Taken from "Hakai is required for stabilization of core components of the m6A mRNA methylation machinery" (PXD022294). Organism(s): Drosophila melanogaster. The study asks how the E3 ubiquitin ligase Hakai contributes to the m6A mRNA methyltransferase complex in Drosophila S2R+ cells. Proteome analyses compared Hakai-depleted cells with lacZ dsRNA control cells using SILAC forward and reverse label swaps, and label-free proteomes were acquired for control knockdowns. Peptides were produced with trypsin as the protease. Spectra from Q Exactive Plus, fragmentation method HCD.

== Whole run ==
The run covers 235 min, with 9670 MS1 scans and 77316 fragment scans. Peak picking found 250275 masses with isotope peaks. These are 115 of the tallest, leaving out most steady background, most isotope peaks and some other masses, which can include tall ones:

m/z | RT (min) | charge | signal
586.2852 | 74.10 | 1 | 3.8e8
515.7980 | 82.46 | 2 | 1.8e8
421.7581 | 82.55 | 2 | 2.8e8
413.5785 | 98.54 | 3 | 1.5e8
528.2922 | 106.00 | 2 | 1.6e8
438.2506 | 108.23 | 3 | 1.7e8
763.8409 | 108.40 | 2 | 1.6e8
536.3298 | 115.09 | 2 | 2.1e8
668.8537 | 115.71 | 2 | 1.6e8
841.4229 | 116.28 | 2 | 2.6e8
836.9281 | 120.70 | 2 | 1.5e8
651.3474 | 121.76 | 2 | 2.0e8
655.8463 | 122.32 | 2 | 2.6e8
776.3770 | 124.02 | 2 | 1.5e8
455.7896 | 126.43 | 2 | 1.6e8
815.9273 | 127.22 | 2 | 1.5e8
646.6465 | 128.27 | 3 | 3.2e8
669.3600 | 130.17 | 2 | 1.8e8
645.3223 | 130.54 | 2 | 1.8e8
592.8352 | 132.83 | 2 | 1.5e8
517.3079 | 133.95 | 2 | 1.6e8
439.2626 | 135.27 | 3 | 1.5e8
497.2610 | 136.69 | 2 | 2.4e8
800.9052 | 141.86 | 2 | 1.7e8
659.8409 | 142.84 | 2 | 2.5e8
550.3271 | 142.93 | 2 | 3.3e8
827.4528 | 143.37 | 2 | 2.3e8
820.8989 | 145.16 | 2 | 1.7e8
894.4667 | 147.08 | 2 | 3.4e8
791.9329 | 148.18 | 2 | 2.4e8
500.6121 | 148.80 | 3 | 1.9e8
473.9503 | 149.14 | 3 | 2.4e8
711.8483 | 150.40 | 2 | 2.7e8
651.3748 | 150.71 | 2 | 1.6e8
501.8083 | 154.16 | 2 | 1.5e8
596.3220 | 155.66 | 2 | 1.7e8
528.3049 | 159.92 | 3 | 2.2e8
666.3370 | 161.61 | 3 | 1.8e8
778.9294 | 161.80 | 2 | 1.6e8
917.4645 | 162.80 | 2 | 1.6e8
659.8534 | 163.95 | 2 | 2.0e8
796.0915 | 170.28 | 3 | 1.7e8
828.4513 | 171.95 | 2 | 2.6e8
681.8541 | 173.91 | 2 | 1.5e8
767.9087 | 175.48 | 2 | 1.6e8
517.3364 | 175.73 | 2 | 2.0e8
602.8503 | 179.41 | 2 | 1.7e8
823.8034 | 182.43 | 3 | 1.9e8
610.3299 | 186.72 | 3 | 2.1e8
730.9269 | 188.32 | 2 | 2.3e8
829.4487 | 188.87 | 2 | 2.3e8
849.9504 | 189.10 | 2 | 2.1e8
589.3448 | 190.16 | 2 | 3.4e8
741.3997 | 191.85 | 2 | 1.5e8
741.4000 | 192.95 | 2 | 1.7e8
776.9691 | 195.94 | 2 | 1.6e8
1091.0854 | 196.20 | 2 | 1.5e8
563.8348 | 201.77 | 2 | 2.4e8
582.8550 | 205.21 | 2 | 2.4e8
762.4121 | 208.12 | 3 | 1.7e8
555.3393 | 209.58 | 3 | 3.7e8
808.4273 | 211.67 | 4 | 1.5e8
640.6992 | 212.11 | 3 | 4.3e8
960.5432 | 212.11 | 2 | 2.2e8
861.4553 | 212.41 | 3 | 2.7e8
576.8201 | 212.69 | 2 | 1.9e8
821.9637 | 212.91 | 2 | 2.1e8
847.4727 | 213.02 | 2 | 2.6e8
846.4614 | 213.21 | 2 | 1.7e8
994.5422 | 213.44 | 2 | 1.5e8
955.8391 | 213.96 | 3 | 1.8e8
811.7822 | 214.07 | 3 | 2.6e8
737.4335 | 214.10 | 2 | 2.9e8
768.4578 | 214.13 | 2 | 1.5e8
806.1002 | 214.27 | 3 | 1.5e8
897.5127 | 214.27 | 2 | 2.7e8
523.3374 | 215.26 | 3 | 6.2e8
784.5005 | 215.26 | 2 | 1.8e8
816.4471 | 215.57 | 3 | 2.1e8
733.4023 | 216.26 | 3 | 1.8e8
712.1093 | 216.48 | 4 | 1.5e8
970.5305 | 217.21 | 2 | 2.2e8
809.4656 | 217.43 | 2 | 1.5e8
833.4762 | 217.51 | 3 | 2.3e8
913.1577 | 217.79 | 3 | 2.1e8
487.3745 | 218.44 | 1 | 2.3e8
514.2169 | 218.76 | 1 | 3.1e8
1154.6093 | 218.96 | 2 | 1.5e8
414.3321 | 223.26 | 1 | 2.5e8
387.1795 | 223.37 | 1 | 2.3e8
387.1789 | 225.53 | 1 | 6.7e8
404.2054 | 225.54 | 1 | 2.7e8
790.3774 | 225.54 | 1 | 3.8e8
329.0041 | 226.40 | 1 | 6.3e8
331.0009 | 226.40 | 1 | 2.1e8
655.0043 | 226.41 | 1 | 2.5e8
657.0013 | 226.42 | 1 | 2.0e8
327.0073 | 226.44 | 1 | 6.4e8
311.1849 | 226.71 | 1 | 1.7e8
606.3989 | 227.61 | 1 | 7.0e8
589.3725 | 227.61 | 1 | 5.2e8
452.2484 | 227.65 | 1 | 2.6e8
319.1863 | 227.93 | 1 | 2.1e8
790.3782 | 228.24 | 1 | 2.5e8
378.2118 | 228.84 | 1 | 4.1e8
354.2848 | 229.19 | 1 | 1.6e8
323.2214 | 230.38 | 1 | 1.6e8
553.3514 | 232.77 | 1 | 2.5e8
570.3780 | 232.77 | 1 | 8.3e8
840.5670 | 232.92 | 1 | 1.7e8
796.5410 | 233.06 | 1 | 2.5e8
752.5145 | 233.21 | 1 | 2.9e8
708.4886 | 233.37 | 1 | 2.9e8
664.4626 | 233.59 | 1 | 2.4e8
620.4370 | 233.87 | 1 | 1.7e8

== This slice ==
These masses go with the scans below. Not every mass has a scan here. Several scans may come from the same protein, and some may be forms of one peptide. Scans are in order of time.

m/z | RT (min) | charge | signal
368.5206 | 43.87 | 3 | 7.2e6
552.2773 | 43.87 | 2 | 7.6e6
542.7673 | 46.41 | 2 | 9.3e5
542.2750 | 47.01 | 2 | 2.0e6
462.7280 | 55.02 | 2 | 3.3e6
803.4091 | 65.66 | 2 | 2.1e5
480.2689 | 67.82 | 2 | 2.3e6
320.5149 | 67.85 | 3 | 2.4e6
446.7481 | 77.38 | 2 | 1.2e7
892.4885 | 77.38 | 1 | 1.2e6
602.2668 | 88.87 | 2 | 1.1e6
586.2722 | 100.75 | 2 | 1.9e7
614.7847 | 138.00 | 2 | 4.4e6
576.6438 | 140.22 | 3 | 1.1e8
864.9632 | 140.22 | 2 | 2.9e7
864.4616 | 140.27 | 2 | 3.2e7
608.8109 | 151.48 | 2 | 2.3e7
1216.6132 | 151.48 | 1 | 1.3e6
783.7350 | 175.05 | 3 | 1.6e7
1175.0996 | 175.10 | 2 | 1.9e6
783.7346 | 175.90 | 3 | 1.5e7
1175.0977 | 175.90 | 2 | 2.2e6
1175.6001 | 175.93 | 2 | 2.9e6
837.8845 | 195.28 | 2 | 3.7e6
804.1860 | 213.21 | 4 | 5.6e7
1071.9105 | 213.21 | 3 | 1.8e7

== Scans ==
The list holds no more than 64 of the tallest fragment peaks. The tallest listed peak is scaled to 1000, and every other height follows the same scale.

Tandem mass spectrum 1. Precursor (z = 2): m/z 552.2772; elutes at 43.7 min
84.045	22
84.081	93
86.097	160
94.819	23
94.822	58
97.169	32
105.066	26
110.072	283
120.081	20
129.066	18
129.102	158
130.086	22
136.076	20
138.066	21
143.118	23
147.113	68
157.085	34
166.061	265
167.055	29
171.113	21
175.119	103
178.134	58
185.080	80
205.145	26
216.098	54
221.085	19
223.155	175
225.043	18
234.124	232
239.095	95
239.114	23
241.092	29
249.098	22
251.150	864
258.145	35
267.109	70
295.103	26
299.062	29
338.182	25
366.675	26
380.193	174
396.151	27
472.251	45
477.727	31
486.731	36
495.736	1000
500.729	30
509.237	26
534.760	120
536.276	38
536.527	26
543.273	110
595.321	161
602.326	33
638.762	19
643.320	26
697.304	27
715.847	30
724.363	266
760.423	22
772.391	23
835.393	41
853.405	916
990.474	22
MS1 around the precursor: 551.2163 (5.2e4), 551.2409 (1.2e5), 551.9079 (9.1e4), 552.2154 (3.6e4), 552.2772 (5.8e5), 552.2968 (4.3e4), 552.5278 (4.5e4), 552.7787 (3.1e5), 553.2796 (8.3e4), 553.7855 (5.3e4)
Sequences that fit:
1) LHEEGSIYR, 99%
Explained peaks: y8^2 = 495.736, y7 = 853.405, b2 = 251.150, imm(H) = 110.072, y6 = 724.363, a2 = 223.155, b3 = 380.193, y5 = 595.321, imm(L/I) = 86.097, parent-H2O^2 = 543.273, y1 = 175.119, internal-HE = 267.109, y7-H2O = 835.393, y8-H2O^2 = 486.731, internal-GSI = 258.145, internal-HEE = 396.151, b4 = 509.237, y2 = 338.182, internal-HE-CO = 239.114, internal-HE-H2O = 249.098, imm(E-H2O) = 84.045, imm(Y) = 136.076

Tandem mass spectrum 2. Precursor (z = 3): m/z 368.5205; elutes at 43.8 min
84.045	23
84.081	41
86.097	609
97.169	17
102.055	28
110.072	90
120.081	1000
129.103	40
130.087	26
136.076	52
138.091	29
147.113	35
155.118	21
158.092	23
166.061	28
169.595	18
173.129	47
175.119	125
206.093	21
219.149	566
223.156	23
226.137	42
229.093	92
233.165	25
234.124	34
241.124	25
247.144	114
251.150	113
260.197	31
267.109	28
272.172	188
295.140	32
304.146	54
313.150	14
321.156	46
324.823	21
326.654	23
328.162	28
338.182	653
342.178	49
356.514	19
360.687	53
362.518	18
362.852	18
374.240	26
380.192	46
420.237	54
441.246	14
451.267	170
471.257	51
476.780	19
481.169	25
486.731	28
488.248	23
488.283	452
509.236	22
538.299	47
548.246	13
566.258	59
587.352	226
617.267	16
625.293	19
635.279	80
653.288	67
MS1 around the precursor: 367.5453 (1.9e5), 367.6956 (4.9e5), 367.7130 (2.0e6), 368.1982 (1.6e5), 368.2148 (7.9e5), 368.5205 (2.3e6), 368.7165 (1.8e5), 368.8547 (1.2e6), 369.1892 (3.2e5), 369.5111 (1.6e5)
Same neutral mass as scan 1, in a different charge state and at about the same time. The peaks in common include scan 1's b2, b3, b4, y1 and y2.
Sequences that fit:
1) LHEEGSIYR, 99%
Explained peaks: y2 = 338.182, imm(L/I) = 86.097, y3 = 451.267, y1 = 175.119, b2 = 251.150, imm(H) = 110.072, b6-H2O = 635.279, b6 = 653.288, b5 = 566.258, imm(Y) = 136.076, y4 = 538.299, y2-NH3 = 321.156, b3 = 380.192, y3^2 = 226.137, y8-H2O^2 = 486.731, imm(E) = 102.055, a2 = 223.156, y1-NH3 = 158.092, imm(E-H2O) = 84.045, b4 = 509.236, a6 = 625.293, parent-H2O^3 M+1 = 362.852, parent-H2O^3 = 362.518, y2^2 = 169.595, b5-H2O = 548.246

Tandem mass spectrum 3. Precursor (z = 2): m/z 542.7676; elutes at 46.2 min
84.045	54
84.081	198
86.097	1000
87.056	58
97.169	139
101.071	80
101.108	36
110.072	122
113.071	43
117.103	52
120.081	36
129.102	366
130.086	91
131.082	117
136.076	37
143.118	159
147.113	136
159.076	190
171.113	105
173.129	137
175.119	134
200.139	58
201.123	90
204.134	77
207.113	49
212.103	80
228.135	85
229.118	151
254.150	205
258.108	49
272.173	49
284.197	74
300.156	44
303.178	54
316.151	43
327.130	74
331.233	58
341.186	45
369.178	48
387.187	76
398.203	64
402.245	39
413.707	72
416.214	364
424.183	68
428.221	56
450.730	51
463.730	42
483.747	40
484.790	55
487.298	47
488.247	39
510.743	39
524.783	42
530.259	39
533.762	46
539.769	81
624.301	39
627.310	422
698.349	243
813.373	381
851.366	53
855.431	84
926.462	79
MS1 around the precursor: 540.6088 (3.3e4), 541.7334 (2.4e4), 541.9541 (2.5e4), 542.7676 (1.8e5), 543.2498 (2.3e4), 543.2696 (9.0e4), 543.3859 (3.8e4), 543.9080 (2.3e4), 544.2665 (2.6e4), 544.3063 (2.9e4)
Sequences that fit:
1) ASIDAPNPN[Deamidated]GK, 95%
Explained peaks: imm(L/I) = 86.097, y6 = 627.310, y8 = 813.373, y1-H2O = 129.102, y4 = 416.214, y7 = 698.349, b3-H2O = 254.150, imm(K-NH3) = 84.081, b2 = 159.076, internal-ID = 229.118, internal-SI-CO = 173.129, y1 = 147.113, a2 = 131.082, y1-NH3 = 130.086, internal-SI = 201.123, internal-PN = 212.103, y9 = 926.462, y2 = 204.134, b4 = 387.187, internal-NPN[Deamidated] = 327.130, internal-PNPN[Deamidated] = 424.183, y4-H2O = 398.203, imm(N) = 87.056, b4-H2O = 369.178, parent-H2O^2 = 533.762, internal-IDA = 300.156, internal-SID = 316.151, y9^2 = 463.730, y5 = 530.259, imm(K) = 101.108

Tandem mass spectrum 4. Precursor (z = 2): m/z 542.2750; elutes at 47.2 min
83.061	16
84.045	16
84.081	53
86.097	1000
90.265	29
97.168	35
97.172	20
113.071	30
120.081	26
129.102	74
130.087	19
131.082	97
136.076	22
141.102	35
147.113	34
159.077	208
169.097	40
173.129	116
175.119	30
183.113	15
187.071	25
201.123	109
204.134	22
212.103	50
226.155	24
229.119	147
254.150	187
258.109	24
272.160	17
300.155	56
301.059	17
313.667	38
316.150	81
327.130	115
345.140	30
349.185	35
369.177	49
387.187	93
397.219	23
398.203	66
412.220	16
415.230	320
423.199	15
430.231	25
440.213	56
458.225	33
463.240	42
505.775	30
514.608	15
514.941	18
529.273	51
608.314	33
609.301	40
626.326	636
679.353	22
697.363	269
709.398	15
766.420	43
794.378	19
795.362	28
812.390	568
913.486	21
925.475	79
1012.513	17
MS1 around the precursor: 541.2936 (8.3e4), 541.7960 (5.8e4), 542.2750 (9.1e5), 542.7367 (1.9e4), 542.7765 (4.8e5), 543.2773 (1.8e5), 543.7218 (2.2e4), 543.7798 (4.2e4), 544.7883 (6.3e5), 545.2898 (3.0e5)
Against scan 3, this peptide measures about 0.99 Da lighter. Shared peaks include that scan's b2, b4, y1 and y2. Moved by the same mass: that scan's y4 to 415.230, y5 to 529.273, y6 to 626.326, y7 to 697.363, y8 to 812.390.
Sequences that fit:
1) ASIDAPNPNGK, 99%
Explained peaks: imm(L/I) = 86.097, y6 = 626.326, y8 = 812.390, y4 = 415.230, y7 = 697.363, b2 = 159.077, b3-H2O = 254.150, internal-ID = 229.119, internal-SI-CO = 173.129, internal-SI = 201.123, a2 = 131.082, b4 = 387.187, internal-SID = 316.150, y9 = 925.475, y1-H2O = 129.102, y4-NH3 = 398.203, b5-H2O = 440.213, internal-IDA = 300.155, imm(K-NH3) = 84.081, y5 = 529.273, internal-PN = 212.103, b4-H2O = 369.177, y9^2 = 463.240, y6-NH3 = 609.301, internal-AP = 169.097, y6^2 = 313.667, internal-AP-CO = 141.102, y7^2 = 349.185, y1 = 147.113, b5 = 458.225, y8-NH3 = 795.362, a5 = 430.231, internal-DA = 187.071, y4-H2O = 397.219, y2 = 204.134, y8-H2O = 794.378, y1-NH3 = 130.087, y10 = 1012.513, b3 = 272.160, internal-SI-H2O = 183.113, internal-PNPN = 423.199

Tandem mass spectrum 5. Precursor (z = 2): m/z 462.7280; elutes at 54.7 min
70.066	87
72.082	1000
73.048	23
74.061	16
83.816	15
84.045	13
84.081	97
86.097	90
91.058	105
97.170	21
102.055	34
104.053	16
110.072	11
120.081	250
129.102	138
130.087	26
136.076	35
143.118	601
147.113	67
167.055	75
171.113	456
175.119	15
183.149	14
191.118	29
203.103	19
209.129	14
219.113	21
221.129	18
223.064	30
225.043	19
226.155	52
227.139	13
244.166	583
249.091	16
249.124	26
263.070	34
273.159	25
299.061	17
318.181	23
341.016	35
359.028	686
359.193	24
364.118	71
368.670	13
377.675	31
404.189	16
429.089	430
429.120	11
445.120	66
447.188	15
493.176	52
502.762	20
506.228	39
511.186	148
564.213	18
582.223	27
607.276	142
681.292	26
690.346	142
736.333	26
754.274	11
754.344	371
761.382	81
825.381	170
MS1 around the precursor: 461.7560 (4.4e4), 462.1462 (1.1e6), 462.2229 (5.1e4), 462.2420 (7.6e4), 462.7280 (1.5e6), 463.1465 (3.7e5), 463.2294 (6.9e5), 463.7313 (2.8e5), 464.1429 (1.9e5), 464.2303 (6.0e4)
Sequences that fit:
1) VAFTM[Oxidation]DPK, 99%
Explained peaks: imm(V) = 72.082, a2 = 143.118, y2 = 244.166, b2 = 171.113, y6 = 754.344, imm(F) = 120.081, y7 = 825.381, internal-FTM[Oxidation]D = 511.186, y5 = 607.276, y6-CH4SO = 690.346, y1-H2O = 129.102, imm(K-NH3) = 84.081, imm(P) = 70.066, y7-CH4SO = 761.382, internal-TM[Oxidation]D = 364.118, y1 = 147.113, y2-H2O = 226.155, y4 = 506.228, internal-M[Oxidation]D = 263.070, y6^2 = 377.675, internal-AF-CO = 191.118, internal-FT = 249.124, y6-H2O = 736.333, y1-NH3 = 130.087, b6 = 681.292, y3 = 359.193, b3 = 318.181, internal-AF = 219.113, internal-FT-CO = 221.129, internal-TM[Oxidation] = 249.091, imm(M) = 104.053, imm(T) = 74.061, y7-H2O^2 = 404.189, y6-H2O^2 = 368.670, y2-NH3 = 227.139

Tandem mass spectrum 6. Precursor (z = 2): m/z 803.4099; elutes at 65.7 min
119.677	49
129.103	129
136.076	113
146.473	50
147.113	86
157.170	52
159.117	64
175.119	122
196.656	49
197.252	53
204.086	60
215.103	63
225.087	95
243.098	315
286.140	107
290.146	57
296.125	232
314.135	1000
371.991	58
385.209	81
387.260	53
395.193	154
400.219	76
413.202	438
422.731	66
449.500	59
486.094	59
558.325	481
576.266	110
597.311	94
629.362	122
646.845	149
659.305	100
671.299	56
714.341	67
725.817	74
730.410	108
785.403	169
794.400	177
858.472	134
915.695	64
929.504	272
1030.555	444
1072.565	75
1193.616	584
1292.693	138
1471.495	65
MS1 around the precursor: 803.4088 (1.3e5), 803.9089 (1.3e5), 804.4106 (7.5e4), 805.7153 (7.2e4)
Sequences that fit:
1) [Acetyl]-EAAVYTAQTAPGEKK, 75%
Explained peaks: b3 = 314.135, y11 = 1193.616, y5 = 558.325, y10 = 1030.555, b4 = 413.202, b2 = 243.098, y9 = 929.504, b3-H2O = 296.125, parent-H2O^2 = 794.400, b4-H2O = 395.193, y12^2 = 646.845, y12 = 1292.693, y8 = 858.472, y1-H2O = 129.103, y6 = 629.362, imm(Y) = 136.076, b5 = 576.266, y7 = 730.410, a3 = 286.140, b6-H2O = 659.305, b2-H2O = 225.087, y11^2 = 597.311, y1 = 147.113, a4 = 385.209, a2 = 215.103

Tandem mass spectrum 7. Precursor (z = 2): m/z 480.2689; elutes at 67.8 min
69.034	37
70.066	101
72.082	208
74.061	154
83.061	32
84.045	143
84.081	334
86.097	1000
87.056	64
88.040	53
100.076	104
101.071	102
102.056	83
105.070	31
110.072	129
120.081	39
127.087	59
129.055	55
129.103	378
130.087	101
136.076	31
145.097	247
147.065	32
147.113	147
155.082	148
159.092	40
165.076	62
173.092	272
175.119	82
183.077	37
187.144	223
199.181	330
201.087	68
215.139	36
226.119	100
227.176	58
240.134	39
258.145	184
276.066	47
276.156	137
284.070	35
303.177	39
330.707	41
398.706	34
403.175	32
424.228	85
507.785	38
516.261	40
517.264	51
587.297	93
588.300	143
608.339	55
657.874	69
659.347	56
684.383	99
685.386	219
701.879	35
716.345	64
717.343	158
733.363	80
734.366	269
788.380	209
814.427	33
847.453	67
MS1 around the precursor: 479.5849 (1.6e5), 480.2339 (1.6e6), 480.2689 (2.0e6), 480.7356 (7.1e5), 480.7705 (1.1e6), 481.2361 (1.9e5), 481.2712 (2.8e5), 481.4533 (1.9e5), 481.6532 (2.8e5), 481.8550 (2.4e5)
Sequences that fit:
1) LLWRDEK, 80%
Explained peaks: imm(L/I) = 86.097, y1-H2O = 129.103, imm(K-NH3) = 84.081, a2 = 199.181, y2-H2O = 258.145, y1 = 147.113, imm(E-H2O) = 84.045, y2 = 276.156, y1-NH3 = 130.087, b5 = 684.383, imm(E) = 102.056, y5 = 733.363, b2 = 227.176, imm(D) = 88.040, imm(W) = 159.092, b6-NH3^2 = 398.706

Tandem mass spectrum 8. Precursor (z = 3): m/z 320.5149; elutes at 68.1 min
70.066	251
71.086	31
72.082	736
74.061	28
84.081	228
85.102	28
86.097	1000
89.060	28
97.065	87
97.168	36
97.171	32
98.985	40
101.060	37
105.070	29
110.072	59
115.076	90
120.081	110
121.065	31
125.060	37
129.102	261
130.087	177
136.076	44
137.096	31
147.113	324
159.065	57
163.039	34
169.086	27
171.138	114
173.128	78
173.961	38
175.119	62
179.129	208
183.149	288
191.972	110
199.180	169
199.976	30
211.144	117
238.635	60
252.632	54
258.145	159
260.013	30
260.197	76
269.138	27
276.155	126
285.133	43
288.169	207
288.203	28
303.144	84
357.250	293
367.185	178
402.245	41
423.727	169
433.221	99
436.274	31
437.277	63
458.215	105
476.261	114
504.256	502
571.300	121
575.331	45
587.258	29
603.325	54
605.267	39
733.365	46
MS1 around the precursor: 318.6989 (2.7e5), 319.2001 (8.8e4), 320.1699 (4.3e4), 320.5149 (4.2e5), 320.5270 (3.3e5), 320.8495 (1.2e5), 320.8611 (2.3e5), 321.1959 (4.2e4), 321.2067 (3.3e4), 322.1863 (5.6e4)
Sequences that fit:
1) LLWRDEK, 90%
Explained peaks: imm(L/I) = 86.097, y1 = 147.113, y1-H2O = 129.102, imm(K-NH3) = 84.081, y5^2 = 367.185, y1-NH3 = 130.087, y6^2 = 423.727, a2 = 199.180, y2-H2O = 258.145, y2 = 276.155, internal-LWRD = 571.300, internal-WRD = 458.215, y5 = 733.365, internal-WRDE = 587.258, y1^2 = 74.061

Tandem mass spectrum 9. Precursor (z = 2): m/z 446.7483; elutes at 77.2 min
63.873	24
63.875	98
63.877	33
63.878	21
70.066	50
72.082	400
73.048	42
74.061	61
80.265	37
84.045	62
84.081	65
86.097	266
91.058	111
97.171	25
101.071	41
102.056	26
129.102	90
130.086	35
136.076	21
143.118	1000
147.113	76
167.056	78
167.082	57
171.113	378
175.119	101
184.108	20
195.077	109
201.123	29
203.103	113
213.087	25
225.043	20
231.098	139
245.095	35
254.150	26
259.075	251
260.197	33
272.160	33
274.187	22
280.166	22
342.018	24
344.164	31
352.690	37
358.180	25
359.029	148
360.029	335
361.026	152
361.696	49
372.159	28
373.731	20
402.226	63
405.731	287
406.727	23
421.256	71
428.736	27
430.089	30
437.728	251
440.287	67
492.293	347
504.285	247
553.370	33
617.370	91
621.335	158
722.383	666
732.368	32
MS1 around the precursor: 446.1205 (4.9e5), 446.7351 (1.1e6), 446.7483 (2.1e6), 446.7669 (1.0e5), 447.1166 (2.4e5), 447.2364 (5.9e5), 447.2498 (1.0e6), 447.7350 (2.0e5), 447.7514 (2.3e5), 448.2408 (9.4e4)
Sequences that fit:
1) AVTEAFVR, 99%
Explained peaks: a2 = 143.118, y6 = 722.383, imm(V) = 72.082, b2 = 171.113, y4 = 492.293, y5 = 621.335, internal-TE = 231.098, internal-TE-CO = 203.103, y1 = 175.119, y3 = 421.256, y7-H2O^2 = 402.226, imm(E-H2O) = 84.045, imm(T) = 74.061, y6^2 = 361.696, y6-H2O^2 = 352.690, b3 = 272.160, internal-VT = 201.123, imm(E) = 102.056, b3-H2O = 254.150, internal-TE-H2O = 213.087, y2 = 274.187

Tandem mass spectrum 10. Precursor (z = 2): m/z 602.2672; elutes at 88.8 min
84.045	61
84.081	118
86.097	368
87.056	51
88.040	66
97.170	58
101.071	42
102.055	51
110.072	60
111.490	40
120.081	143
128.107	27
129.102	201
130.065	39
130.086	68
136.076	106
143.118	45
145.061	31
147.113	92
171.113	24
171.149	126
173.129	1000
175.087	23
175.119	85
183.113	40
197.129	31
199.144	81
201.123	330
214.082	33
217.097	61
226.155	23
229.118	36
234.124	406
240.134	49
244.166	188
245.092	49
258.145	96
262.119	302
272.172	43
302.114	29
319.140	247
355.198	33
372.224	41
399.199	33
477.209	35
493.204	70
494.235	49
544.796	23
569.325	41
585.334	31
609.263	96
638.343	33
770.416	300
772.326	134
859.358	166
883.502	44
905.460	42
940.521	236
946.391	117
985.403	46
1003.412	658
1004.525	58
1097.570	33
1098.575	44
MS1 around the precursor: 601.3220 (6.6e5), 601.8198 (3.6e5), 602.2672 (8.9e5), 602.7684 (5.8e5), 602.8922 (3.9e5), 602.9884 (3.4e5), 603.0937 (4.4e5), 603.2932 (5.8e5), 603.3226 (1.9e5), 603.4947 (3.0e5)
Sequences that fit:
1) SLGSSYDW[Dioxidation]TR, 90%
Explained peaks: a2 = 173.129, y8 = 1003.412, imm(L/I) = 86.097, b2 = 201.123, y6 = 859.358, y5 = 772.326, y7 = 946.391, imm(Y) = 136.076, b3 = 258.145, y4 = 609.263, y1 = 175.119, y8-H2O^2 = 493.204, imm(D) = 88.040, y3 = 494.235, b3-H2O = 240.134, y8-H2O = 985.403, internal-LG-CO = 143.118, b2-H2O = 183.113, y3-NH3 = 477.209, internal-GS = 145.061, internal-LG = 171.113

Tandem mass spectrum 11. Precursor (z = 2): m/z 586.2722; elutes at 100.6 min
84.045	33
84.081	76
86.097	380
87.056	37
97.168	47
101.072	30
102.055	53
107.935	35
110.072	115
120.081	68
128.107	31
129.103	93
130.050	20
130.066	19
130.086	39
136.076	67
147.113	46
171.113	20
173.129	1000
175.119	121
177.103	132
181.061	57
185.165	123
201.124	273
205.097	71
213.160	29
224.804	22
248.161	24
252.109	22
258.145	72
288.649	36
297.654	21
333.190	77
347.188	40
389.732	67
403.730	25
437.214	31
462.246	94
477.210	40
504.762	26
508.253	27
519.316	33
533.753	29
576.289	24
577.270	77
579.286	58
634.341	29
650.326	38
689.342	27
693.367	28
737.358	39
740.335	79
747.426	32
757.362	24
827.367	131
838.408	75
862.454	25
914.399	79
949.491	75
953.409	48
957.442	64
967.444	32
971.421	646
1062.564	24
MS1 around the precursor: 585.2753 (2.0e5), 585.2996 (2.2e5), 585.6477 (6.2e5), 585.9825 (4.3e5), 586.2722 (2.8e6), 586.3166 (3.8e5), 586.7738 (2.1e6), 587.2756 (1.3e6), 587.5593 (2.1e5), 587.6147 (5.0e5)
Compared with scan 10, this peptide measures about 31.99 Da lighter. The peaks in common include that scan's b2, b3 and y1. Shifted by that mass: scan 10's y3 to 462.246, y4 to 577.270, y5 to 740.335, y6 to 827.367, y7 to 914.399.
Sequences that fit:
1) SLGSSYDWTR, 99%
Explained peaks: a2 = 173.129, y8 = 971.421, imm(L/I) = 86.097, b2 = 201.124, y6 = 827.367, y1 = 175.119, y3 = 462.246, y7 = 914.399, y5 = 740.335, y4 = 577.270, b3 = 258.145, imm(Y) = 136.076, y8-H2O = 953.409, y8-H2O^2 = 477.210, y9-H2O^2 = 533.753, internal-LG = 171.113

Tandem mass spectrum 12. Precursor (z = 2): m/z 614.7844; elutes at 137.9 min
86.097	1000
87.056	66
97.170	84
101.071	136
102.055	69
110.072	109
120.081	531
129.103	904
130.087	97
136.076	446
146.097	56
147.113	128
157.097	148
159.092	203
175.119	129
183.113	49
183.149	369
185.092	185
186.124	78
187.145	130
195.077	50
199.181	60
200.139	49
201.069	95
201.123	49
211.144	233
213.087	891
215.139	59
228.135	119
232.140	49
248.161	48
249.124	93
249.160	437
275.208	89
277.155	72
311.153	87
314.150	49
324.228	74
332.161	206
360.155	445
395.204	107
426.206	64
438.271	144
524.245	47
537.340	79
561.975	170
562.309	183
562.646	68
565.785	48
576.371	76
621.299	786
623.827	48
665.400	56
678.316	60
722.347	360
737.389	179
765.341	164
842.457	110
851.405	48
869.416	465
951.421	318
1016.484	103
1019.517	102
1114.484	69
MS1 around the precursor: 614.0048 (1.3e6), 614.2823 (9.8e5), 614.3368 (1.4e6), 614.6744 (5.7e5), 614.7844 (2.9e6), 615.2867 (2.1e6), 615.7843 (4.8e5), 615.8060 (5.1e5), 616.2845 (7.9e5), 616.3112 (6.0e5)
Sequences that fit:
1) [Delta:H(2)C(2)]-EGFFTPEYGR, 90%
Explained peaks: b2 = 213.087, y5 = 621.299, imm(F) = 120.081, y7 = 869.416, imm(Y) = 136.076, b3 = 360.155, y6 = 722.347, a3 = 332.161, a2 = 185.092, y1 = 175.119, y3 = 395.204, y8 = 1016.484, internal-FT = 249.124, y5^2 = 311.153, imm(E) = 102.055, y7-H2O^2 = 426.206, b2-H2O = 195.077, y2 = 232.140, y7-H2O = 851.405, y4 = 524.245

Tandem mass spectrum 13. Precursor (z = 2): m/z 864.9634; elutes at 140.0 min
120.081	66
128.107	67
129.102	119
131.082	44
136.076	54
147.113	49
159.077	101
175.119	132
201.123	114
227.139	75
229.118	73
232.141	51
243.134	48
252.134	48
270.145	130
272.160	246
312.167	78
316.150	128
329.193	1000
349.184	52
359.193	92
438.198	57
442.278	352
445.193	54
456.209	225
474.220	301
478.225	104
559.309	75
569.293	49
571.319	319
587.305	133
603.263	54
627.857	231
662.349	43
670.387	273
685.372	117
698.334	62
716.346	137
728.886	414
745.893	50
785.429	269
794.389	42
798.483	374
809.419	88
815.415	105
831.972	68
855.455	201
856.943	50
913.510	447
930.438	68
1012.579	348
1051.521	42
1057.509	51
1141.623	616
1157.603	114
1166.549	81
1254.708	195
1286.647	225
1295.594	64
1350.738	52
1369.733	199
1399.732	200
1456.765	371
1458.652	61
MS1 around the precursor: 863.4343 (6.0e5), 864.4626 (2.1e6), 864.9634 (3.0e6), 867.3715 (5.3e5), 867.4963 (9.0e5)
Sequences that fit:
1) SAISDIEVDKVEIPGR via the M+1 peak, 99%
Explained peaks: y3 = 329.193, y10 = 1141.623, y8 = 913.510, y13^2 = 728.886, y7 = 798.483, y13 = 1456.765, y4 = 442.278, y9 = 1012.579, y5 = 571.319, b5 = 474.220, y6 = 670.387, y14^2 = 785.429, b3 = 272.160, y11^2 = 627.857, b12 = 1286.647, b5-H2O = 456.209, parent-H2O^2 = 855.455, b13 = 1399.732, y12 = 1369.733, y11 = 1254.708, b7 = 716.346, b6 = 587.305, y1 = 175.119, internal-ISD = 316.150, y12^2 = 685.372, internal-IS = 201.123, b11 = 1157.603, b8 = 815.415, b2 = 159.077, b4 = 359.193, y3-NH3 = 312.167, a6 = 559.309, internal-DI = 229.118, b9 = 930.438, b7-H2O = 698.334, internal-SDIE = 445.193, y2 = 232.141, b6-H2O = 569.293, internal-IE = 243.134, a2 = 131.082

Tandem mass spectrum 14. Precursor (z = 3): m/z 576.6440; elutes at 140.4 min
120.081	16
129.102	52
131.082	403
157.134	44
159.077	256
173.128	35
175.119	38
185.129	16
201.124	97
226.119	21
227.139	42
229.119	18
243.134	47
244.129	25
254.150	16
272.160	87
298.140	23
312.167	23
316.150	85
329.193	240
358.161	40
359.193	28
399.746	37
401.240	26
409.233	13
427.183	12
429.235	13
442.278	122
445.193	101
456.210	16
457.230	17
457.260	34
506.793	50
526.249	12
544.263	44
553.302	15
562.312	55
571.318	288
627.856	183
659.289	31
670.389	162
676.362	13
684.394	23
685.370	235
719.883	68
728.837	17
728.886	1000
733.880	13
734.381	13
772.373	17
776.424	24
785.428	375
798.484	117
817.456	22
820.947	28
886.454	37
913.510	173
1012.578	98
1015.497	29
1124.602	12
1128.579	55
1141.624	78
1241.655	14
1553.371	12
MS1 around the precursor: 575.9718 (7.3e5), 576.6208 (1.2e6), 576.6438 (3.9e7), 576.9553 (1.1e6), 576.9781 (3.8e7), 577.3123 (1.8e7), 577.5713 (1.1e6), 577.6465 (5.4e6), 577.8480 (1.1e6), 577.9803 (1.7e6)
Sequences that fit:
1) SAISDIEVDKVEIPGR, 99%
Explained peaks: y13^2 = 728.886, a2 = 131.082, y14^2 = 785.428, y5 = 571.318, b2 = 159.077, y3 = 329.193, y12^2 = 685.370, y11^2 = 627.856, y8 = 913.510, y6 = 670.389, y4 = 442.278, y7 = 798.484, internal-SDIE = 445.193, y9 = 1012.578, internal-IS = 201.124, b3 = 272.160, internal-ISD = 316.150, y10 = 1141.624, y13-H2O^2 = 719.883, y10-H2O^2 = 562.312, y9^2 = 506.793, internal-IE = 243.134, internal-AI-CO = 157.134, internal-DIE = 358.161, y1 = 175.119, y7^2 = 399.746, internal-IS-CO = 173.128, y8^2 = 457.260, y15^2 = 820.947, b4 = 359.193, internal-DK = 244.129, y14-H2O^2 = 776.424, internal-ISD-H2O = 298.140, y3-NH3 = 312.167, internal-DI = 229.119, internal-DIEV = 457.230, b5-H2O = 456.210, b3-H2O = 254.150, internal-AI = 185.129, internal-ISDI = 429.235, y12-H2O^2 = 676.362, y10-NH3 = 1124.602

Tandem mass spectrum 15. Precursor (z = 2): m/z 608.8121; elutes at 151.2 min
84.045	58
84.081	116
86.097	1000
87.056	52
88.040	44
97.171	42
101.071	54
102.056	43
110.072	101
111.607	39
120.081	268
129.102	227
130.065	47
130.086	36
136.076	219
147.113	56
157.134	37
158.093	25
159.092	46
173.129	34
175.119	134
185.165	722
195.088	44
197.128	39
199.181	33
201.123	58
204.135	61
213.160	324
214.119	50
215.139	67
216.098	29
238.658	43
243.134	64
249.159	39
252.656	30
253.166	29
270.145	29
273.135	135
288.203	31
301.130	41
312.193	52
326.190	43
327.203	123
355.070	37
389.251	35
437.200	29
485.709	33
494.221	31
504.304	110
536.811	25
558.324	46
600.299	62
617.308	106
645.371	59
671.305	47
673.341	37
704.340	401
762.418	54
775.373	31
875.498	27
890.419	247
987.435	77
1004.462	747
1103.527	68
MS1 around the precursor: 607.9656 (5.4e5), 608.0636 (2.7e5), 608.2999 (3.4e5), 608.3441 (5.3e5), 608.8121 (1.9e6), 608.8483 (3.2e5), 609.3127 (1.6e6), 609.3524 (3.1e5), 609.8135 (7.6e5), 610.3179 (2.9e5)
Sequences that fit:
1) LVNWSC[Nethylmaleimide]TLR, 99%
Explained peaks: imm(L/I) = 86.097, y7 = 1004.462, a2 = 185.165, y5 = 704.340, b2 = 213.160, y6 = 890.419, internal-NW-CO = 273.135, y1 = 175.119, b3 = 327.203, y4 = 617.308, y7-NH3 = 987.435, y8 = 1103.527, internal-TL = 215.139, parent-NH3^2 = 600.299, imm(N) = 87.056, internal-VN = 214.119, imm(W) = 159.092, internal-NW = 301.130, internal-TL-H2O = 197.128, y3 = 389.251, y7-NH3^2 = 494.221, y2 = 288.203, y6-NH3^2 = 437.200, y1-NH3 = 158.093

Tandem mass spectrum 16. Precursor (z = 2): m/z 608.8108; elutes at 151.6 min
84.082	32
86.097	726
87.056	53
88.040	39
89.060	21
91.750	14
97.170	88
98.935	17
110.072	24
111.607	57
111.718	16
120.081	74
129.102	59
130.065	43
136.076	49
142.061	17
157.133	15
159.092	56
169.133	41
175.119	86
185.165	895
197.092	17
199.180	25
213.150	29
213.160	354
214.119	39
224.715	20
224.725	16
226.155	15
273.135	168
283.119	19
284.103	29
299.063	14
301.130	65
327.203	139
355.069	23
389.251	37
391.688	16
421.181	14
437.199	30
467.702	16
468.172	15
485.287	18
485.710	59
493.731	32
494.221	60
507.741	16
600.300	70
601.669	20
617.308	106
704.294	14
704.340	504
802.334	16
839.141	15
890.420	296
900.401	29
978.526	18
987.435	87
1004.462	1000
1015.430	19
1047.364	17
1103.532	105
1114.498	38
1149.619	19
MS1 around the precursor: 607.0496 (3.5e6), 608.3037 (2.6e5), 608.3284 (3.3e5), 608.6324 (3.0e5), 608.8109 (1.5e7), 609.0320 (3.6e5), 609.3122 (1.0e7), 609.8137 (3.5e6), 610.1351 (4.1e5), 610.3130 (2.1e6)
Same precursor as scan 15 and at about the same time. The peaks in common include scan 15's b3, y1, y3, y4, y5, y6, y7 and y8.
Sequences that fit:
1) LVNWSC[Nethylmaleimide]TLR, 99%
Explained peaks: y7 = 1004.462, a2 = 185.165, imm(L/I) = 86.097, y5 = 704.340, b2 = 213.160, y6 = 890.420, internal-NW-CO = 273.135, b3 = 327.203, y4 = 617.308, y8 = 1103.532, y7-NH3 = 987.435, y1 = 175.119, parent-NH3^2 = 600.300, internal-NW = 301.130, y7-NH3^2 = 494.221, imm(W) = 159.092, imm(N) = 87.056, internal-VN = 214.119, y3 = 389.251, y7-H2O^2 = 493.731, y6-NH3^2 = 437.199

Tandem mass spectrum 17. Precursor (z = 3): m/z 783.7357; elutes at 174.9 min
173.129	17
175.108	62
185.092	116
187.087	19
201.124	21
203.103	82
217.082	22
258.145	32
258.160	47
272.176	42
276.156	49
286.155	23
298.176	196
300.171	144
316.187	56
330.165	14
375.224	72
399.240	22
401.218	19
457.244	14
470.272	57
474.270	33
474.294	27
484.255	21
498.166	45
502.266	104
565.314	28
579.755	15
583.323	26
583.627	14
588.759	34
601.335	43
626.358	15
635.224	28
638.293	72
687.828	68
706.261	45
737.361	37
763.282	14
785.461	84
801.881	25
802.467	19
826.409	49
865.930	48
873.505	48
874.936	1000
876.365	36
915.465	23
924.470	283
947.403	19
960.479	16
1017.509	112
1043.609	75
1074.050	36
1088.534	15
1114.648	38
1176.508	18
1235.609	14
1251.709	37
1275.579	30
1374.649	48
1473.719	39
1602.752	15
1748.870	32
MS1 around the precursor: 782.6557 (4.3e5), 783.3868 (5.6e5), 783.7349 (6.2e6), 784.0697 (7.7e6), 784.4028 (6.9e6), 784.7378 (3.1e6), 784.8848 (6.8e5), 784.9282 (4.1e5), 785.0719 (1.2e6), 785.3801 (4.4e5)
Sequences that fit:
1) TTLWVPGC[Nethylmaleimide]DHAGIATQVVVEK, 99%
Explained peaks: y16^2 = 874.936, y17^2 = 924.470, b3-H2O = 298.176, internal-LW = 300.171, b2-H2O = 185.092, y18^2 = 1017.509, b4 = 502.266, b2 = 203.103, y10 = 1043.609, y3 = 375.224, a2 = 175.108, b3 = 316.187, y15^2 = 826.409, y2 = 276.156, y8 = 873.505, y16-H2O^2 = 865.930, internal-WV-CO = 258.160, internal-PGC[Nethylmaleimide]DHA = 706.261, internal-PGC[Nethylmaleimide]D = 498.166, b5 = 601.335, internal-LW-CO = 272.176, y11 = 1114.648, y12 = 1251.709, y19^2 = 1074.050, a4 = 474.270, y2-H2O = 258.145, y16 = 1748.870, internal-PGC[Nethylmaleimide]DH = 635.224, y4 = 474.294, b5-H2O = 583.323, internal-WV = 286.155, y17-H2O^2 = 915.465, internal-LWV = 399.240, b4-H2O = 484.255, internal-TLW = 401.218, y7 = 802.467, y12^2 = 626.358

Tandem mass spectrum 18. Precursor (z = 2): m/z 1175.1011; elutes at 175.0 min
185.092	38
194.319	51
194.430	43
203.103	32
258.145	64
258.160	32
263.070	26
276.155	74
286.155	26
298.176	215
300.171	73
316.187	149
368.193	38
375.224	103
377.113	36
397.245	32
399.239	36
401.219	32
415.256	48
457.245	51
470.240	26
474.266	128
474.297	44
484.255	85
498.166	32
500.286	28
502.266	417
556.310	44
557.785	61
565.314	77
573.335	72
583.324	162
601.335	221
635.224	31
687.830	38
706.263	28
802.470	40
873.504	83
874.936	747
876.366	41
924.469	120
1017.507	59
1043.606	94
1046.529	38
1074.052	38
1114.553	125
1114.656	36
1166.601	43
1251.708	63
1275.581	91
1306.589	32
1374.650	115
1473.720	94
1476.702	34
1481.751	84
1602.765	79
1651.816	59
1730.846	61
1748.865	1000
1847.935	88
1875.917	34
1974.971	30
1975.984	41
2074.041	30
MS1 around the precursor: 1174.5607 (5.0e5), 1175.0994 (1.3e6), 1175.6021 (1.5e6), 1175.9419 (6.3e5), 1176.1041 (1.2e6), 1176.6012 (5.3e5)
The same neutral mass as scan 17, in a different charge state and at about the same time. Recurring here: that scan's y10, y11, y12, y16, y16^2, y17^2, y18^2 and y19^2.
Sequences that fit:
1) TTLWVPGC[Nethylmaleimide]DHAGIATQVVVEK, 99%
Explained peaks: y16 = 1748.865, y16^2 = 874.936, b4 = 502.266, b5 = 601.335, b3-H2O = 298.176, b5-H2O = 583.324, b3 = 316.187, y17^2 = 924.469, y3 = 375.224, y10 = 1043.606, y17 = 1847.935, b4-H2O = 484.255, y8 = 873.504, y2 = 276.155, internal-LW = 300.171, y2-H2O = 258.145, y12 = 1251.708, y16-H2O = 1730.846, y18^2 = 1017.507, y15 = 1651.816, y4 = 474.297, b18 M+1 = 1975.984, y7 = 802.470, b2-H2O = 185.092, y19^2 = 1074.052, y11 = 1114.656, internal-LWV = 399.239, b17 = 1875.917, b13 = 1476.702, internal-WV-CO = 258.160, internal-TLW = 401.219, internal-PGC[Nethylmaleimide]D = 498.166, b2 = 203.103, b11 = 1306.589, internal-PGC[Nethylmaleimide]DH = 635.224, b19 = 2074.041, b18 = 1974.971, internal-TLWV = 500.286, internal-PGC[Nethylmaleimide]DHA = 706.263, internal-WV = 286.155

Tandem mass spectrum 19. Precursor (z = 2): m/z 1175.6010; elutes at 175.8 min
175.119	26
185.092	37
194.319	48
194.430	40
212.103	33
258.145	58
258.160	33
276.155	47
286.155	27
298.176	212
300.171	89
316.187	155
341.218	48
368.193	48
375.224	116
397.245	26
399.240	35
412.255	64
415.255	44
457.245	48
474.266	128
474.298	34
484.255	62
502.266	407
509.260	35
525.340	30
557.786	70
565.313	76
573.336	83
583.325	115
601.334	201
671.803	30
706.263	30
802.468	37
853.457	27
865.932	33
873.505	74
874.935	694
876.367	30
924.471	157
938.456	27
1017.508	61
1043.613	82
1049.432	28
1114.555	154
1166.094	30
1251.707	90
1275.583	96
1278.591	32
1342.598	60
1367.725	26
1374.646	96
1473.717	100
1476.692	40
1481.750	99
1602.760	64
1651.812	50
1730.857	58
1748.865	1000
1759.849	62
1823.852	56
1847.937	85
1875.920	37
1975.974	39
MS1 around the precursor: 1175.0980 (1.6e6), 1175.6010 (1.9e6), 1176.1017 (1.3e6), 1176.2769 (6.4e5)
Sequences that fit:
1) TTLWVPGC[Nethylmaleimide]DHAGIATQVVVEK via the M+1 peak, 99%
Explained peaks: y16 = 1748.865, y16^2 = 874.935, b4 = 502.266, b3-H2O = 298.176, b5 = 601.334, y17^2 = 924.471, b3 = 316.187, y3 = 375.224, b5-H2O = 583.325, y12 = 1251.707, internal-LW = 300.171, y17 = 1847.937, a5 = 573.336, y10 = 1043.613, y8 = 873.505, b4-H2O = 484.255, y18^2 = 1017.508, y2-H2O = 258.145, y16-H2O = 1730.857, y15 = 1651.812, y2 = 276.155, b13 = 1476.692, y7 = 802.468, b17 = 1875.920, b2-H2O = 185.092, internal-LWV = 399.240, y4 = 474.298, y16-H2O^2 = 865.932, internal-WV-CO = 258.160, internal-PGC[Nethylmaleimide]DHA = 706.263, parent-H2O^2 = 1166.094, internal-WV = 286.155, b17^2 = 938.456

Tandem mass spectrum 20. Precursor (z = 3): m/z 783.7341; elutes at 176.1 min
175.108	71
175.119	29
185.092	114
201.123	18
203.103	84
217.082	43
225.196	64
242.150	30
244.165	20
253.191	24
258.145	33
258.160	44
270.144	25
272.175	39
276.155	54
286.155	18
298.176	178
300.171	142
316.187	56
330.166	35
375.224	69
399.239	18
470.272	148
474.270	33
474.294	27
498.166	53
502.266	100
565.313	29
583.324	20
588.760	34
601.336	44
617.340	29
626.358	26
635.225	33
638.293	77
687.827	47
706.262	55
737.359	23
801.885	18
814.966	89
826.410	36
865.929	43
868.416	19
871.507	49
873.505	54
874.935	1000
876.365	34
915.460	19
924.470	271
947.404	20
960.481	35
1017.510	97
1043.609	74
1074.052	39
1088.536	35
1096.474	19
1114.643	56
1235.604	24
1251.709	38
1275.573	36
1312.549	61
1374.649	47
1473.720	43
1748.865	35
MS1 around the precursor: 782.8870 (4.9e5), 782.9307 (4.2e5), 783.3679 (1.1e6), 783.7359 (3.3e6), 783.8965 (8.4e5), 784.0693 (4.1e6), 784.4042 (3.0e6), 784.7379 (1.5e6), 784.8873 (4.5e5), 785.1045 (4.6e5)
The same precursor as scan 17. Shared peaks include scan 17's y12, y12^2, y15^2, y16, y16^2, y17^2, y18^2 and y19^2.
Sequences that fit:
1) TTLWVPGC[Nethylmaleimide]DHAGIATQVVVEK, 99%
Explained peaks: y16^2 = 874.935, y17^2 = 924.470, b3-H2O = 298.176, internal-LW = 300.171, b2-H2O = 185.092, b4 = 502.266, y18^2 = 1017.510, b2 = 203.103, y10 = 1043.609, a2 = 175.108, y3 = 375.224, y11 = 1114.643, b3 = 316.187, internal-PGC[Nethylmaleimide]DHA = 706.262, y8 = 873.505, y2 = 276.155, internal-PGC[Nethylmaleimide]D = 498.166, internal-WV-CO = 258.160, b5 = 601.336, y16-H2O^2 = 865.929, internal-LW-CO = 272.175, y19^2 = 1074.052, y12 = 1251.709, y15^2 = 826.410, y16 = 1748.865, a4 = 474.270, internal-PGC[Nethylmaleimide]DH = 635.225, y2-H2O = 258.145, internal-AGI = 242.150, y4 = 474.294, y12^2 = 626.358, b5-H2O = 583.324, y17-H2O^2 = 915.460, internal-WV = 286.155, internal-LWV = 399.239

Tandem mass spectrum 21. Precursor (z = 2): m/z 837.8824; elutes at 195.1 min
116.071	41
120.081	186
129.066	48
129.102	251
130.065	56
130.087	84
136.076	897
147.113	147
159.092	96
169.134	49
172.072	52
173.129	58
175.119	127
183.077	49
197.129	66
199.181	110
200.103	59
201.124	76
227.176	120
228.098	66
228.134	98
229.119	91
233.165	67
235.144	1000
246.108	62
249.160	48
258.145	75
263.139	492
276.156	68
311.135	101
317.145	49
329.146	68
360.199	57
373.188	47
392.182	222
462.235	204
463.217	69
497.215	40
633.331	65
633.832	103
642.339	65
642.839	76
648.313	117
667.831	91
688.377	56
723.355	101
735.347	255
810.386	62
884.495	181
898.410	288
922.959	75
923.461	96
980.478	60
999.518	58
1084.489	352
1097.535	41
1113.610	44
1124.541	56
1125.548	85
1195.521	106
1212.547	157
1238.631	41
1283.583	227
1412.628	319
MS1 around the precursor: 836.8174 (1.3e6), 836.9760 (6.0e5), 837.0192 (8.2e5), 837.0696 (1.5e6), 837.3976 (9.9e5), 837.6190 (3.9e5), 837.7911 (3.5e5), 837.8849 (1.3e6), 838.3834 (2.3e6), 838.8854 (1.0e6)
Sequences that fit:
1) YVEAQWYSWWEK, 99%
Explained peaks: a2 = 235.144, imm(Y) = 136.076, b2 = 263.139, y7 = 1084.489, y10 = 1412.628, y6 = 898.410, y5 = 735.347, y1-H2O = 129.102, y9 = 1283.583, b3 = 392.182, y3 = 462.235, y8 = 1212.547, y1 = 147.113, y4 = 648.313, b9-H2O = 1195.521, internal-EAQ-H2O = 311.135, imm(W) = 159.092, internal-VE = 229.119, y1-NH3 = 130.087, internal-VE-CO = 201.124, y2-H2O = 258.145, b4 = 463.217, y2 = 276.156, internal-EAQ = 329.146, internal-AQ = 200.103

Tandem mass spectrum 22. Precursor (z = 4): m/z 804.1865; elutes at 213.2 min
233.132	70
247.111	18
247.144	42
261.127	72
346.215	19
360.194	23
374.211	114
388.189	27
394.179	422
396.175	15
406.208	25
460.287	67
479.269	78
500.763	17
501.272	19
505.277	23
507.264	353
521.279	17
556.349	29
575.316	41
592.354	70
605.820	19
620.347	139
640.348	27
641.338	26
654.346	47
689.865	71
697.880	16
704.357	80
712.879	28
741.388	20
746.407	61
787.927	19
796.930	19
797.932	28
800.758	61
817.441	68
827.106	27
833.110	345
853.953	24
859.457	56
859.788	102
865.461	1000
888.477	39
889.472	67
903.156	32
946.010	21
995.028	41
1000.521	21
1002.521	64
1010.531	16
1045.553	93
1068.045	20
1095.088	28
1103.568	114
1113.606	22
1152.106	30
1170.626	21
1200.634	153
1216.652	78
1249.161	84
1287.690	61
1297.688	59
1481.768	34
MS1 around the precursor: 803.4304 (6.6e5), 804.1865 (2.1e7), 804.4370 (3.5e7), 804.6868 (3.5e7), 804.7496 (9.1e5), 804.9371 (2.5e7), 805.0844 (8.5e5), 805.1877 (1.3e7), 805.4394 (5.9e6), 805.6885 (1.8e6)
Sequences that fit:
1) FVM[Oxidation]IIPPPNVTGSLHLGHALTNAIEDAITR, 99%
Explained peaks: y25^3 = 865.461, b3 = 394.179, b4 = 507.264, y24^3 = 833.110, y23^2 = 1200.634, b5 = 620.347, internal-M[Oxidation]II = 374.211, y10 = 1103.568, y20^2 = 1045.553, y24^2 = 1249.161, y6 = 704.357, a4 = 479.269, y11 = 1216.652, internal-M[Oxidation]I = 261.127, internal-M[Oxidation]I-CO = 233.132, a5 = 592.354, y7 = 817.441, y4 = 460.287, y9 = 1002.521, y12 = 1287.690, y23^3 = 800.758, y25^2 = 1297.688, b2 = 247.144, y5 = 575.316, y19^2 = 995.028, y8 = 888.477, y14 = 1481.768, y26^3 = 903.156, y22^2 = 1152.106, b5-CH4SO = 556.349, y13^2 = 712.879, y15^2 = 797.932, y21^2 = 1095.088, internal-PPPN = 406.208, internal-VM[Oxidation]I = 360.194, internal-PPPNV = 505.277, y14^2 = 741.388, internal-VM[Oxidation] = 247.111

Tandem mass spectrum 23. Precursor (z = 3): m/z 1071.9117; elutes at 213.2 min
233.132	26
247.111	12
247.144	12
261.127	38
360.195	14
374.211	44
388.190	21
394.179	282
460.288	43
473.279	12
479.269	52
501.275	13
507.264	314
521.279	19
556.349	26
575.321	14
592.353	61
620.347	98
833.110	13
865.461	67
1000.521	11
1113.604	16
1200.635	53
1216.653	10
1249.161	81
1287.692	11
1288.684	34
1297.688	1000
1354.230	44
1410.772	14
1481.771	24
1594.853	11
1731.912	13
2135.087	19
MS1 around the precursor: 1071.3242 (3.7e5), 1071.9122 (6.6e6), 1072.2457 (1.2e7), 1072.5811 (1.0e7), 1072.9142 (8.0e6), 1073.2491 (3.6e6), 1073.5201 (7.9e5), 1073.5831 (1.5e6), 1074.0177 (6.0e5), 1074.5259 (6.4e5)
Same neutral mass as scan 22, at another charge and at about the same time. Recurring here: that scan's b5, y4, y11, y12, y14, y23^2, y24^2 and y25^2.
Sequences that fit:
1) FVM[Oxidation]IIPPPNVTGSLHLGHALTNAIEDAITR, 90%
Explained peaks: y25^2 = 1297.688, b4 = 507.264, b3 = 394.179, b5 = 620.347, y24^2 = 1249.161, a5 = 592.353, y23^2 = 1200.635, a4 = 479.269, y26^2 = 1354.230, internal-M[Oxidation]II = 374.211, y4 = 460.288, internal-M[Oxidation]I = 261.127, y25-H2O^2 = 1288.684, internal-M[Oxidation]I-CO = 233.132, b5-CH4SO = 556.349, y14 = 1481.771, internal-VM[Oxidation]I = 360.195, y27^2 = 1410.772, y16 = 1731.912, b2 = 247.144, internal-VM[Oxidation]II = 473.279, internal-VM[Oxidation] = 247.111, y15 = 1594.853, y12 = 1287.692, y11 = 1216.653

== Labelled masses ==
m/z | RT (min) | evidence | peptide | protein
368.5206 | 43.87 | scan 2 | LHEEGSIYR | ValRS
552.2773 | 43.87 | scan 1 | LHEEGSIYR | ValRS
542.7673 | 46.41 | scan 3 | ASIDAPNPN[Deamidated]GK | ValRS
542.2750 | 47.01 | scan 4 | ASIDAPNPNGK | ValRS
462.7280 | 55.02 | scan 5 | VAFTM[Oxidation]DPK | ValRS
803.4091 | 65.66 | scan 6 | [Acetyl]-EAAVYTAQTAPGEKK (uncertain) | ValRS, if the peptide is right
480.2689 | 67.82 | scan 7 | LLWRDEK (uncertain) | ValRS, if the peptide is right
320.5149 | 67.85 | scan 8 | LLWRDEK | ValRS
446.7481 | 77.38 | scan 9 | AVTEAFVR | ValRS
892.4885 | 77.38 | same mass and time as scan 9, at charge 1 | AVTEAFVR | ValRS
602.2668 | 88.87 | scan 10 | SLGSSYDW[Dioxidation]TR | ValRS
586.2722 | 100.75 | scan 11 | SLGSSYDWTR | ValRS
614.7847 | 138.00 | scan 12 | [Delta:H(2)C(2)]-EGFFTPEYGR | ValRS
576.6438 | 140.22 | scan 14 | SAISDIEVDKVEIPGR | ValRS
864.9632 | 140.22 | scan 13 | SAISDIEVDKVEIPGR via the M+1 peak | ValRS
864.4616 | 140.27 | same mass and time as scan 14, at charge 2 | SAISDIEVDKVEIPGR | ValRS
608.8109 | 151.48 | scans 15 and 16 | LVNWSC[Nethylmaleimide]TLR | ValRS
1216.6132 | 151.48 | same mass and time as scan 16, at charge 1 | LVNWSC[Nethylmaleimide]TLR | ValRS
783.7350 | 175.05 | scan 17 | TTLWVPGC[Nethylmaleimide]DHAGIATQVVVEK | ValRS
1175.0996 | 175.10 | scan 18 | TTLWVPGC[Nethylmaleimide]DHAGIATQVVVEK | ValRS
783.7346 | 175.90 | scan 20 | TTLWVPGC[Nethylmaleimide]DHAGIATQVVVEK | ValRS
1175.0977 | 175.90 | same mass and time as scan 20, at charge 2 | TTLWVPGC[Nethylmaleimide]DHAGIATQVVVEK | ValRS
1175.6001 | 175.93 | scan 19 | TTLWVPGC[Nethylmaleimide]DHAGIATQVVVEK via the M+1 peak | ValRS
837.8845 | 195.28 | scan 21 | YVEAQWYSWWEK | ValRS
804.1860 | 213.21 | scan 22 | FVM[Oxidation]IIPPPNVTGSLHLGHALTNAIEDAITR | ValRS
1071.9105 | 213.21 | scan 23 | FVM[Oxidation]IIPPPNVTGSLHLGHALTNAIEDAITR | ValRS

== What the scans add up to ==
- Scans 1, 2, 3, 4, 5, 8, 9, 10, 11, 12, 13, 14, 15, 16, 17, 18, 19, 20, 21, 22 and 23: 12 peptides of Valine--tRNA ligase (ValRS, Q960E6). These scans cover residues 98-160, 168-195, 227-244, 248-264 and 268-292 of its 1049 residues. Scans 6 and 7 may belong here too.